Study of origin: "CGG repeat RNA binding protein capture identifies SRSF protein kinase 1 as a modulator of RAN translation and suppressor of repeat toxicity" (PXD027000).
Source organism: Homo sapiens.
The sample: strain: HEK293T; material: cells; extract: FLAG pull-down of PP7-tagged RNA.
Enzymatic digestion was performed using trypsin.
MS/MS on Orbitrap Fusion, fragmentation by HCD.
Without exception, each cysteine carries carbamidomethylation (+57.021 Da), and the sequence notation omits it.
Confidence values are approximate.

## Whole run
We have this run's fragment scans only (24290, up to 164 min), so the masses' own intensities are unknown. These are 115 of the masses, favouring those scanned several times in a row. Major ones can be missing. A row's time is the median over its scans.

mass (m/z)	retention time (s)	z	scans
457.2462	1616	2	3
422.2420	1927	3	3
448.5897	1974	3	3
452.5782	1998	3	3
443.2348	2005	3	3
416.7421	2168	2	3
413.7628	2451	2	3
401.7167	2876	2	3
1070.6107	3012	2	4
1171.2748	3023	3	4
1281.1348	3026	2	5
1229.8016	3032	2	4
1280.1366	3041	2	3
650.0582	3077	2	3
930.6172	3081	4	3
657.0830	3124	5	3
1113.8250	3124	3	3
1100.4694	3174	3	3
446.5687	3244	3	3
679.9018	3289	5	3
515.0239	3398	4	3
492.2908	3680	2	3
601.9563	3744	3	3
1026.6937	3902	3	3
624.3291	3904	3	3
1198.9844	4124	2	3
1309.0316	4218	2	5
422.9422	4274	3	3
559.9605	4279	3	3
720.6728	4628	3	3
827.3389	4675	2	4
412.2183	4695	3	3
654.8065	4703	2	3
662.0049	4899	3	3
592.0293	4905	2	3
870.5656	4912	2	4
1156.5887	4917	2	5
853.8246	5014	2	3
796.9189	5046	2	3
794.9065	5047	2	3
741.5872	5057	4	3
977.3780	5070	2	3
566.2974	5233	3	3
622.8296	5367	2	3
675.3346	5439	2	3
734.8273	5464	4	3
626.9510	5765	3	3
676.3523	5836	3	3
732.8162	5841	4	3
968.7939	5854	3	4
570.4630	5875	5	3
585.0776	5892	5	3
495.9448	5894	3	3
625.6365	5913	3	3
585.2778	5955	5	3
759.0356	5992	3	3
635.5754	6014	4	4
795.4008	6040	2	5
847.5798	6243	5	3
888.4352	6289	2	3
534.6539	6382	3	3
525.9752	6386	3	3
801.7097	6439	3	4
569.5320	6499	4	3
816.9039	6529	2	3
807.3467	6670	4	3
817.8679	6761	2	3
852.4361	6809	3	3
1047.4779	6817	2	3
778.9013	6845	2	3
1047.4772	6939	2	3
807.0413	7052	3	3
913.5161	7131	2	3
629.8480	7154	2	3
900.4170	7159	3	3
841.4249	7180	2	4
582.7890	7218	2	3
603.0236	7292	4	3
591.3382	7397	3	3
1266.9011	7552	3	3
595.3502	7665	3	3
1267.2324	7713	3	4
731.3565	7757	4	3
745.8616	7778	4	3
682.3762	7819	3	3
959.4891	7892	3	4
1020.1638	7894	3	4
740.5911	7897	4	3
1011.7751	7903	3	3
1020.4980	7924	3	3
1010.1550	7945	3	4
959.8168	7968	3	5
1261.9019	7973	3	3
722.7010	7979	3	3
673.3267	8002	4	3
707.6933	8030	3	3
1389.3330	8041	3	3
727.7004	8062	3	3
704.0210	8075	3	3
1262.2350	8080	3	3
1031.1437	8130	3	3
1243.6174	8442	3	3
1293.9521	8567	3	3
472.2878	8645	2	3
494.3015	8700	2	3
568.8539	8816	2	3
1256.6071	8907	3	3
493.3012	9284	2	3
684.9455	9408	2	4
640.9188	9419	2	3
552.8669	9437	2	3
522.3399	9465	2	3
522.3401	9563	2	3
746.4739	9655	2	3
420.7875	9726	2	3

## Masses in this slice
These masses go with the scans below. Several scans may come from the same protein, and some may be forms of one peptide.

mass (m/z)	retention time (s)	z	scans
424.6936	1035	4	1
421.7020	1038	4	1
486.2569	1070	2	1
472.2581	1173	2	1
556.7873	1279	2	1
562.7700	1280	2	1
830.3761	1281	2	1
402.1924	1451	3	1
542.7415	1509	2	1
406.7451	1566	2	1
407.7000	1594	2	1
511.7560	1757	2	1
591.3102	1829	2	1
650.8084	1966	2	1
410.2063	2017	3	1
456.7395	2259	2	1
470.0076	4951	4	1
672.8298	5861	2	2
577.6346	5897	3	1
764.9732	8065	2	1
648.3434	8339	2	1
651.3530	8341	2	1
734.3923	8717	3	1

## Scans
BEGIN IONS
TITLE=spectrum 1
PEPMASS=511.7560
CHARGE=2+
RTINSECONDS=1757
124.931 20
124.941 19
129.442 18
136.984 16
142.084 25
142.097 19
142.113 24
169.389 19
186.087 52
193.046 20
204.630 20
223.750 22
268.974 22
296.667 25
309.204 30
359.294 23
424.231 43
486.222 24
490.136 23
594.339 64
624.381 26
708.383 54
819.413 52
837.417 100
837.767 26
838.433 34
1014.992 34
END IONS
Proposed peptide: GQENGLDGTK(+4)
Confidence in the match: near certain, 99%
From: Ubiquitin-associated protein 2-like (UBAP2L, Q14157)
Peak assignments: b2 (186.087); y3 (309.204); y4 (424.231); y6 (594.339); y7 (708.383); y8-H2O (819.413); y8 (837.417)

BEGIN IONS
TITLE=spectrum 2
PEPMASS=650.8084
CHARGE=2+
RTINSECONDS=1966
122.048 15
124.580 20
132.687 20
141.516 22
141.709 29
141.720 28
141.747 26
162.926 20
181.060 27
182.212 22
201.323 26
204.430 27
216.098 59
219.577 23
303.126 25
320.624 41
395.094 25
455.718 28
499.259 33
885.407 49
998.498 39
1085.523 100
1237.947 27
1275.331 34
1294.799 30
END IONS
Proposed peptide: SQSIEQESQEK(+8)
Confidence in the match: likely, 80%
From: Pre-mRNA-splicing factor 38B (PRPF38B, Q5VTL8), if the peptide is right
Peak assignments: b2 (216.098); b3 (303.126); y4 (499.259); y7 (885.407); y8 (998.498); y9 (1085.523)

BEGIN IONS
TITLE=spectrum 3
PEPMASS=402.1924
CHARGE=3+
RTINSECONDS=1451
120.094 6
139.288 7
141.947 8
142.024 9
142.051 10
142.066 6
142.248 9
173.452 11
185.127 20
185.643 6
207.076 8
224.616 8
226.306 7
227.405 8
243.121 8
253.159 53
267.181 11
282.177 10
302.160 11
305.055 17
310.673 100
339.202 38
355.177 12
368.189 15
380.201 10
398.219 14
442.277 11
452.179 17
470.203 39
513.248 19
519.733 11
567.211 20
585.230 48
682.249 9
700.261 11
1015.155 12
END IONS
Proposed peptide: R(+10)GMDDDR(+10)GPR(+10)
Confidence in the match: near certain, 99%
From: Eukaryotic translation initiation factor 3 subunit A (EIF3A, Q14152)
Peak assignments: y1 (185.127); y4²⁺ (253.159); y2 (282.177); y5-NH3²⁺ (302.160); y5²⁺ (310.673); y3 (339.202); b3 (355.177); y6²⁺ (368.189); b4 (470.203); y9²⁺ (519.733); b5 (585.230); b6-H2O (682.249); b6 (700.261)

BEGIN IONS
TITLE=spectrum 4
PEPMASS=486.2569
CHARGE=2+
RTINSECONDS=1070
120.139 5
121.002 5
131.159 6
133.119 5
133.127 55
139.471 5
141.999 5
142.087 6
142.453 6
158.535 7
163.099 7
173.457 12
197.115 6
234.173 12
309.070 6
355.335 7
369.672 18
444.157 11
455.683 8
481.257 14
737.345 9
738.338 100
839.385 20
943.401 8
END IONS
Proposed peptide: K(+4)TPCGEGSK(+4)
Confidence in the match: likely, 70%
From: Small ribosomal subunit protein uS10 (RPS20, P60866), if the peptide is right
Peak assignments: y1-H2O (133.127); b2 (234.173); y7²⁺ (369.672); internal-PCGE (444.157); y5 (481.257); y7 (738.338); y8 (839.385)

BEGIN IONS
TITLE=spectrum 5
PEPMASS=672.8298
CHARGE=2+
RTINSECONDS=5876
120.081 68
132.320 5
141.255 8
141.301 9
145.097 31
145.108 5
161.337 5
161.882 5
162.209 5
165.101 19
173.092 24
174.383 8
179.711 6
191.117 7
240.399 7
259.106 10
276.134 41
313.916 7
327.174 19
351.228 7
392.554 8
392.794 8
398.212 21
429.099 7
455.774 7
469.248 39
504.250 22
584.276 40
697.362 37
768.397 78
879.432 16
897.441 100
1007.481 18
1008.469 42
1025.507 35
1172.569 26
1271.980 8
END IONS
Proposed peptide: TAFQEALDAAGDK(+8)
Confidence in the match: near certain, 99%
From: Thioredoxin (TXN, P10599)
Peak assignments: F immonium (120.081); a2 (145.097); b2 (173.092); internal-FQ (276.134); y3 (327.174); y4 (398.212); y5 (469.248); y10-H2O²⁺ (504.250); y6 (584.276); y7 (697.362); y8 (768.397); y9-H2O (879.432); y9 (897.441); y10-H2O (1007.481); y10-NH3 (1008.469); y10 (1025.507); y11 (1172.569)

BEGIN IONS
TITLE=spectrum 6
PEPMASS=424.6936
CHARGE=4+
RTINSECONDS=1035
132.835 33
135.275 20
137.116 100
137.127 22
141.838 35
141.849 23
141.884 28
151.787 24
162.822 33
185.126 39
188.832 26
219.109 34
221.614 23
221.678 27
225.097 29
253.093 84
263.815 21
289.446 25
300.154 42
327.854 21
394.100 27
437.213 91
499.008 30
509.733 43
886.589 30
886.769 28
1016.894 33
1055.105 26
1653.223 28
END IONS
Proposed peptide: DHSDSK(+8)DQSDK(+8)HDR(+10)
Confidence in the match: very likely, 90%
From: Pre-mRNA-splicing factor 38B (PRPF38B, Q5VTL8)
Peak assignments: y1 (185.126); y3²⁺ (219.109); a2 (225.097); b2 (253.093); y2 (300.154); y3 (437.213); y8²⁺ (509.733)

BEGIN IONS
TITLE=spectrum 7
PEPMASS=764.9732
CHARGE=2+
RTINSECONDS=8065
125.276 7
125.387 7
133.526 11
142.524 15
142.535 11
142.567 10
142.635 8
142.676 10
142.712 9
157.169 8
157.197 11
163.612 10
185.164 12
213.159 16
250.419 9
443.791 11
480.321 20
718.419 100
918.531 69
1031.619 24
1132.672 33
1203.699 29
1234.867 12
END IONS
Proposed peptide: VLLATLSIPITPER(+6)
Confidence in the match: very likely, 90%
From: Eukaryotic translation initiation factor 3 subunit A (EIF3A, Q14152)
Peak assignments: a2 (185.164); b2 (213.159); b5-H2O (480.321); y6 (718.419); y8 (918.531); y9 (1031.619); y10 (1132.672); y11 (1203.699)

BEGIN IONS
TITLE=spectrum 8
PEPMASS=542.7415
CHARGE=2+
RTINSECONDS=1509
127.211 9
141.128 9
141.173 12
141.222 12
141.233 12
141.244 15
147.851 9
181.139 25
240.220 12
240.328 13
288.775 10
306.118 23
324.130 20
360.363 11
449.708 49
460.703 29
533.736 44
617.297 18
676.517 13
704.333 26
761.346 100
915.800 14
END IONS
Proposed peptide: EGHGSSSFDR(+6)
Confidence in the match: near certain, 99%
From: Pre-mRNA-splicing factor 38B (PRPF38B, Q5VTL8)
Peak assignments: y1 (181.139); b3-H2O (306.118); b3 (324.130); y8²⁺ (449.708); prec-H2O²⁺ (533.736); y5 (617.297); y6 (704.333); y7 (761.346)

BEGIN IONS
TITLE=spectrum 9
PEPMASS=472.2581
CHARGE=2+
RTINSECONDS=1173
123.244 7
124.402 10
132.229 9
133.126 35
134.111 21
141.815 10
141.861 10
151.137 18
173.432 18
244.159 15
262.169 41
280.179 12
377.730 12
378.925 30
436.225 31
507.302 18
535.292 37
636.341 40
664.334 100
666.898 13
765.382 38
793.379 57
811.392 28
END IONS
Proposed peptide: SR(+6)GEVEEK(+4)
Confidence in the match: near certain, 99%
From: Pre-mRNA-splicing factor 38B (PRPF38B, Q5VTL8)
Peak assignments: y1-H2O (133.126); y1-NH3 (134.111); y1 (151.137); y2-H2O (262.169); y2 (280.179); b4 (436.225); b5 (535.292); a6 (636.341); b6 (664.334); a7 (765.382); b7 (793.379)

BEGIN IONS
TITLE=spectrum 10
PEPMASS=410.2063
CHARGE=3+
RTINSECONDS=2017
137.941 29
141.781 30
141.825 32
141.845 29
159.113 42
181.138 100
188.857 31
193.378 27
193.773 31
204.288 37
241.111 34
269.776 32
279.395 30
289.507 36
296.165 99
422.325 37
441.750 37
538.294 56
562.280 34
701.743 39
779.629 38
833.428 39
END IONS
Proposed peptide: DGK(+4)EGAEEIDR(+6)
Confidence in the match: likely, 80%
From: Pre-mRNA-splicing factor 38B (PRPF38B, Q5VTL8), if the peptide is right
Peak assignments: y1 (181.138); y2 (296.165); y4 (538.294); b6 (562.280)

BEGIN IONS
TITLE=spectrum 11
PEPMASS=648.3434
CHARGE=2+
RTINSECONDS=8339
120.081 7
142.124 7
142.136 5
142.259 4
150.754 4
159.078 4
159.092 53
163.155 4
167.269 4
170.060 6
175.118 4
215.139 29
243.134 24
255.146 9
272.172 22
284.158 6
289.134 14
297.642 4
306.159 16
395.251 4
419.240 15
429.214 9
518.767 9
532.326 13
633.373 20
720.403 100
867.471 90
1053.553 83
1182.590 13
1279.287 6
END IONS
Proposed peptide: LEWFSTLFPR
Confidence in the match: near certain, 99%
From: Pre-mRNA-splicing factor 38B (PRPF38B, Q5VTL8)
Peak assignments: F immonium (120.081); W immonium (159.092); y1 (175.118); a2 (215.139); b2 (243.134); y2-NH3 (255.146); y2 (272.172); y3 (419.240); b3 (429.214); y8-NH3²⁺ (518.767); y4 (532.326); y5 (633.373); y6 (720.403); y7 (867.471); y8 (1053.553); y9 (1182.590)

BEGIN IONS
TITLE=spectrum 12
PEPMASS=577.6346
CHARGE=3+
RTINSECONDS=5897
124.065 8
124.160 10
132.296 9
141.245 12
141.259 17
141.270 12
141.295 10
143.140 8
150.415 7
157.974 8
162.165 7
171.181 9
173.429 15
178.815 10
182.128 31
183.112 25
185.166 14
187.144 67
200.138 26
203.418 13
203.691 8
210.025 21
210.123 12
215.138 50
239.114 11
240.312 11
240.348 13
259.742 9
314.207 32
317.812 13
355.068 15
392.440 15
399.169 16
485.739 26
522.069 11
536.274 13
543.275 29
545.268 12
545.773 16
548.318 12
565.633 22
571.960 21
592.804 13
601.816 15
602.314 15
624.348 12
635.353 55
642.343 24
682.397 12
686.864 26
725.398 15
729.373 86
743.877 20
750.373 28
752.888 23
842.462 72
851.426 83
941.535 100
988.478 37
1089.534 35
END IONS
Proposed peptide: QVMGLITHTDSPYIR
Confidence in the match: near certain, 99%
From: Pre-mRNA-splicing factor 38B (PRPF38B, Q5VTL8)
Peak assignments: a2 (200.138); b2-H2O (210.123); b4-NH3 (399.169); y8-H2O²⁺ (485.739); y9-H2O²⁺ (536.274); y9²⁺ (545.268); y9²⁺ M+1 (545.773); y4 (548.318); prec-NH3³⁺ (571.960); y10-H2O²⁺ (592.804); y10²⁺ (601.816); y10²⁺ M+1 (602.314); b6-H2O (624.348); y5 (635.353); y12²⁺ (686.864); b7-H2O (725.398); y13-NH3²⁺ (743.877); y6 (750.373); y7 (851.426); y8 (988.478); y9 (1089.534)

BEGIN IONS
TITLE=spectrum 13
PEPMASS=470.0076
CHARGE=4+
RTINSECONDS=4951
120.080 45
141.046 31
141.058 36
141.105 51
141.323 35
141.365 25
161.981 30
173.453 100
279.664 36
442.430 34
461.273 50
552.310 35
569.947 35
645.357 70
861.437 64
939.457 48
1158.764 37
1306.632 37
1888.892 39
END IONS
Proposed peptide: K(+8)QVMGLITHTDSPYIR(+10)
Confidence in the match: very likely, 85%
From: Pre-mRNA-splicing factor 38B (PRPF38B, Q5VTL8)
Peak assignments: y4²⁺ (279.664); y3 (461.273); b5 (552.310); y5 (645.357); y7 (861.437)

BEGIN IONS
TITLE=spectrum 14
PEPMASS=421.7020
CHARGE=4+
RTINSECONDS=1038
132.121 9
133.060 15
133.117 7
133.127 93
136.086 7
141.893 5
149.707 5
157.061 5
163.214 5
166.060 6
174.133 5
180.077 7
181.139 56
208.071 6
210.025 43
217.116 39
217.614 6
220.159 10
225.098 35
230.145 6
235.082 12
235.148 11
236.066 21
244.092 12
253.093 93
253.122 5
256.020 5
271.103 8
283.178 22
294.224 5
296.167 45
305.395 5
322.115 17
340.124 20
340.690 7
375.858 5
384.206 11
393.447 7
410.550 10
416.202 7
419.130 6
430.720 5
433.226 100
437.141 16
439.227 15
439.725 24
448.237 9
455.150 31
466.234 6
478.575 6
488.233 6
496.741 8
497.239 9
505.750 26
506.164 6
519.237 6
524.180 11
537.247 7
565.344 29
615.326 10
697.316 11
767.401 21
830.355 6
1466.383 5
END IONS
Proposed peptide: DHSDSK(+4)DQSDK(+4)HDR(+6)
Confidence in the match: near certain, 99%
From: Pre-mRNA-splicing factor 38B (PRPF38B, Q5VTL8)
Peak assignments: y1 (181.139); y3²⁺ (217.116); internal-SK(+4) (220.159); a2 (225.098); b2-H2O (235.082); internal-DQ (244.092); b2 (253.093); y4²⁺ (283.178); y2 (296.167); b3-H2O (322.115); b3 (340.124); y5²⁺ (340.690); y6²⁺ (384.206); y10³⁺ (410.550); y3-NH3 (416.202); y3 (433.226); b4-H2O (437.141); y7-H2O²⁺ (439.227); y7-NH3²⁺ (439.725); y7²⁺ (448.237); b4 (455.150); y8-H2O²⁺ (496.741); y8-NH3²⁺ (497.239); y8²⁺ (505.750); b5-H2O (524.180); y4 (565.344); y10²⁺ (615.326); y6 (767.401)

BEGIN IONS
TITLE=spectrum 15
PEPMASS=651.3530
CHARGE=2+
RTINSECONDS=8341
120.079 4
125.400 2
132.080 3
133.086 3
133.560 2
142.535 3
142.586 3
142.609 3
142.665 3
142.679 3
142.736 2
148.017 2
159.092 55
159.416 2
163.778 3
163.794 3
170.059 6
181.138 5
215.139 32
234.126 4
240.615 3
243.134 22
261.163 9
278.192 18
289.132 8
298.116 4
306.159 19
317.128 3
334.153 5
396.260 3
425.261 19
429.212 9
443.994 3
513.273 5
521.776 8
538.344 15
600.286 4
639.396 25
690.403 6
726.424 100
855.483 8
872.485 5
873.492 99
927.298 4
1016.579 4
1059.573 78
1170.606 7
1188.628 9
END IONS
Relative to scan 11, this peptide measures about 6.02 Da heavier. Recurring here: that scan's b2 and b3. Moved by the same mass: that scan's y1 to 181.138, y2 to 278.192, y3 to 425.261, y4 to 538.344, y5 to 639.396.
Proposed peptide: LEWFSTLFPR(+6)
Confidence in the match: near certain, 99%
From: Pre-mRNA-splicing factor 38B (PRPF38B, Q5VTL8)
Peak assignments: F immonium (120.079); W immonium (159.092); y1 (181.138); a2 (215.139); b2 (243.134); y2-NH3 (261.163); y2 (278.192); internal-WF-CO (306.159); internal-WF (334.153); y3 (425.261); b3 (429.212); y8-NH3²⁺ (521.776); y4 (538.344); y5 (639.396); y6 (726.424); y7-H2O (855.483); y7 (873.492); y8 (1059.573); y9-H2O (1170.606)

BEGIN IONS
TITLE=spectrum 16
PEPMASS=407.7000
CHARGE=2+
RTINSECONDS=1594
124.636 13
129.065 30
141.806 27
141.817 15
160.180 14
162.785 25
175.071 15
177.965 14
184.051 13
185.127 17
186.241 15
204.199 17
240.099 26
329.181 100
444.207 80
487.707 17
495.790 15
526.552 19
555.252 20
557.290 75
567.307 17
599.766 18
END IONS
Proposed peptide: QISDGER(+10)
Confidence in the match: likely, 80%
From: BAG family molecular chaperone regulator 2 (BAG2, O95816), if the peptide is right
Peak assignments: y1 (185.127); b3 (329.181); b4 (444.207)

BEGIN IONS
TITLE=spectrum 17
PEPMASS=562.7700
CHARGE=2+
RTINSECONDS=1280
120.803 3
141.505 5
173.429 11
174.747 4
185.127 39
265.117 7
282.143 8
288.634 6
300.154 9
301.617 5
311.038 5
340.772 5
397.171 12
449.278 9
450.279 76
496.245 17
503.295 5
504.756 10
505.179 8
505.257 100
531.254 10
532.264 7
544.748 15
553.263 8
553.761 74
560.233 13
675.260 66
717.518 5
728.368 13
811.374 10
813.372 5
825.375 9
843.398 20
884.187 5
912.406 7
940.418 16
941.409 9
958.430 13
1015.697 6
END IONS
Proposed peptide: DR(+10)DYDK(+8)ER(+10)
Confidence in the match: near certain, 99%
From: Pre-mRNA-splicing factor 38B (PRPF38B, Q5VTL8)
Peak assignments: y1 (185.127); b2-NH3 (265.117); b2 (282.143); b3 (397.171); y3 (450.279); y7-H2O²⁺ (496.245); y7²⁺ (505.257); prec-H2O²⁺ (553.761); b4 (560.233); b5 (675.260); y5 (728.368); b6 (811.374); y6-H2O (825.375); y6 (843.398); b7 (940.418)

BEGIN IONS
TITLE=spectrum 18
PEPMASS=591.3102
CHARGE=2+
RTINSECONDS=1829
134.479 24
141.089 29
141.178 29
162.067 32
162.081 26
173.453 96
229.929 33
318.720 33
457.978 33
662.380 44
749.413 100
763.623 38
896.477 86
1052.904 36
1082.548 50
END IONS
Proposed peptide: VGEFSGANK(+8)EK(+8)
Confidence in the match: very likely, 90%
From: Thioredoxin (TXN, P10599)
Peak assignments: y6 (662.380); y7 (749.413); y8 (896.477); y10 (1082.548)

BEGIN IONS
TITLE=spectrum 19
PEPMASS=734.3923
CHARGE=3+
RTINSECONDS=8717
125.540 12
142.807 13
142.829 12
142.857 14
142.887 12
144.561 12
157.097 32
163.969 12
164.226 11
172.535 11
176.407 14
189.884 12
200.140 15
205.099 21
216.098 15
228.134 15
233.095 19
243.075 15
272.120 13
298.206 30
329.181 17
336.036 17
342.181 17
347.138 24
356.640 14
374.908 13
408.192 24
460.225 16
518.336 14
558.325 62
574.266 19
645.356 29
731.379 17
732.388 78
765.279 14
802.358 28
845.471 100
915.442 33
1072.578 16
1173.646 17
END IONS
Proposed peptide: TMNLNPMILTNILSSPYFK(+4)
Confidence in the match: near certain, 99%
From: Pre-mRNA-splicing factor 38B (PRPF38B, Q5VTL8)
Peak assignments: internal-NL-CO (200.140); a2 (205.099); internal-TN (216.098); internal-NL (228.134); b2 (233.095); y2 (298.206); internal-LTN (329.181); b3 (347.138); internal-PYF (408.192); b4 (460.225); y4 (558.325); b5 (574.266); y5 (645.356); y6 (732.388); b7 (802.358); y7 (845.471); b8 (915.442); y10 (1173.646)

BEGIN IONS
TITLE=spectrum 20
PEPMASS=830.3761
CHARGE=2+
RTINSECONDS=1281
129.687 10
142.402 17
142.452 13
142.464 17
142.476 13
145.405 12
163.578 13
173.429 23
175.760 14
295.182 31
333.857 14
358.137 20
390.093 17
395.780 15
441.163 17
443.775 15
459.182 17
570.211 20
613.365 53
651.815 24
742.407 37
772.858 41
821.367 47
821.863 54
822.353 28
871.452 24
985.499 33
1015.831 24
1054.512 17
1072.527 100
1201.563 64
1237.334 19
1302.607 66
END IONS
Proposed peptide: DGGQTESNEEGK(+4)ENR(+6)
Confidence in the match: near certain, 99%
From: Ubiquitin-associated protein 2-like (UBAP2L, Q14157)
Peak assignments: y2 (295.182); b4 (358.137); b5 (459.182); b6-H2O (570.211); y5 (613.365); y11²⁺ (651.815); y6 (742.407); y14²⁺ (772.858); prec-H2O²⁺ (821.367); prec-NH3²⁺ (821.863); y7 (871.452); y8 (985.499); y9-H2O (1054.512); y9 (1072.527); y10 (1201.563); y11 (1302.607)

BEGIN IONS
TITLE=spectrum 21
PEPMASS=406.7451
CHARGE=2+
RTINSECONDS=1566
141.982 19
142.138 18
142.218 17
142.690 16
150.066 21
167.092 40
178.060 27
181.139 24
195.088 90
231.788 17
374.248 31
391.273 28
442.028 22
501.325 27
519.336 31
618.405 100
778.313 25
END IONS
Proposed peptide: GHVQPIR(+6)
Confidence in the match: near certain, 99%
From: Small ribosomal subunit protein eS26 (RPS26, P62854) (or a close relative)
Peak assignments: a2 (167.092); y1 (181.139); b2 (195.088); y3-NH3 (374.248); y3 (391.273); y4-H2O (501.325); y4 (519.336); y5 (618.405)

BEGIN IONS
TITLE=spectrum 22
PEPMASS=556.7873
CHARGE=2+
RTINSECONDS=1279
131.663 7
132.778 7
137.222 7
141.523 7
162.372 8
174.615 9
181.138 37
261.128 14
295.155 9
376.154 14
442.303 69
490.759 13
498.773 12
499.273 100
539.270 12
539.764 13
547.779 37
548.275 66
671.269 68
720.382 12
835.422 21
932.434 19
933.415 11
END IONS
Proposed peptide: DR(+6)DYDK(+4)ER(+6)
Confidence in the match: near certain, 99%
From: Pre-mRNA-splicing factor 38B (PRPF38B, Q5VTL8)
Peak assignments: y1 (181.138); b2-NH3 (261.128); b3-NH3 (376.154); y3 (442.303); y7-NH3²⁺ (490.759); y7²⁺ (499.273); prec-H2O²⁺ (547.779); prec-NH3²⁺ (548.275); b5 (671.269); y5 (720.382); y6 (835.422); b7 (932.434)

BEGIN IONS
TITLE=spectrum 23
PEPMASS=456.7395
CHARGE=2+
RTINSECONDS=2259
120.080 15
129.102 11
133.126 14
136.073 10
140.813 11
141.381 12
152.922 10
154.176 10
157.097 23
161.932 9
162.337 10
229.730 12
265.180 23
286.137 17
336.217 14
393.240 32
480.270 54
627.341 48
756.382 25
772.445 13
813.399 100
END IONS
Against scan 18, the neutral mass is about 269.14 Da lighter. Shifted by that mass: that scan's y6 to 393.240 (y4 here), y7 to 480.270 (y5 here), y8 to 627.341 (y6 here), y10 to 813.399 (y8 here).
Proposed peptide: VGEFSGANK(+4)
Confidence in the match: near certain, 99%
From: Thioredoxin (TXN, P10599)
Peak assignments: F immonium (120.080); a2 (129.102); y1-H2O (133.126); b2 (157.097); y2 (265.180); b3 (286.137); y3 (336.217); y4 (393.240); y5 (480.270); y6 (627.341); y7 (756.382); y8 (813.399)

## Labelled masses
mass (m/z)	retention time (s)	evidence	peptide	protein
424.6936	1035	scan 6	DHSDSK(+8)DQSDK(+8)HDR(+10)	PRPF38B
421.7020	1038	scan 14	DHSDSK(+4)DQSDK(+4)HDR(+6)	PRPF38B
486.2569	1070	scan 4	K(+4)TPCGEGSK(+4) (uncertain)	RPS20, if the peptide is right
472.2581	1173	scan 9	SR(+6)GEVEEK(+4)	PRPF38B
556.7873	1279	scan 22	DR(+6)DYDK(+4)ER(+6)	PRPF38B
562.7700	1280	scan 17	DR(+10)DYDK(+8)ER(+10)	PRPF38B
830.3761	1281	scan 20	DGGQTESNEEGK(+4)ENR(+6)	UBAP2L
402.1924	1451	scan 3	R(+10)GMDDDR(+10)GPR(+10)	EIF3A
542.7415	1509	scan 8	EGHGSSSFDR(+6)	PRPF38B
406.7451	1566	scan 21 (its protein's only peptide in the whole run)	GHVQPIR(+6)	RPS26 (or a close relative) (rests on one peptide)
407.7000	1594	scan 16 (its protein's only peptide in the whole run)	QISDGER(+10) (uncertain)	BAG2, if the peptide is right (rests on one peptide)
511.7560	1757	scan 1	GQENGLDGTK(+4)	UBAP2L
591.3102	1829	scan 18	VGEFSGANK(+8)EK(+8)	TXN
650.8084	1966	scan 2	SQSIEQESQEK(+8) (uncertain)	PRPF38B, if the peptide is right
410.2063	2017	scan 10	DGK(+4)EGAEEIDR(+6) (uncertain)	PRPF38B, if the peptide is right
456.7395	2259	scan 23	VGEFSGANK(+4)	TXN
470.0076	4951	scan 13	K(+8)QVMGLITHTDSPYIR(+10)	PRPF38B
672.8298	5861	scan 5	TAFQEALDAAGDK(+8)	TXN
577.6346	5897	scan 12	QVMGLITHTDSPYIR	PRPF38B
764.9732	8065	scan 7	VLLATLSIPITPER(+6)	EIF3A
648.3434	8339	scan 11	LEWFSTLFPR	PRPF38B
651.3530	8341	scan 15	LEWFSTLFPR(+6)	PRPF38B
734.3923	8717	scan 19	TMNLNPMILTNILSSPYFK(+4)	PRPF38B

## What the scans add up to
- Scans 1 and 20: 2 peptides of Ubiquitin-associated protein 2-like (UBAP2L, Q14157). These scans cover residues 110-124 and 152-161 of its 1087 residues.
- Scans 3 and 7: 2 peptides of Eukaryotic translation initiation factor 3 subunit A (EIF3A, Q14152). These scans cover residues 322-335 and 960-969 of its 1382 residues.
- Scans 5, 18 and 23: 3 peptides of Thioredoxin (TXN, P10599). These scans cover residues 9-21 and 86-96 of its 105 residues.
- Scans 6, 8, 9, 11, 12, 13, 14, 15, 17, 19 and 22: 8 peptides of Pre-mRNA-splicing factor 38B (PRPF38B, Q5VTL8). These scans cover residues 55-73, 143-158, 211-220, 284-293, 367-374, 394-401 and 511-524 of its 546 residues. Scans 2 and 10 may belong here too.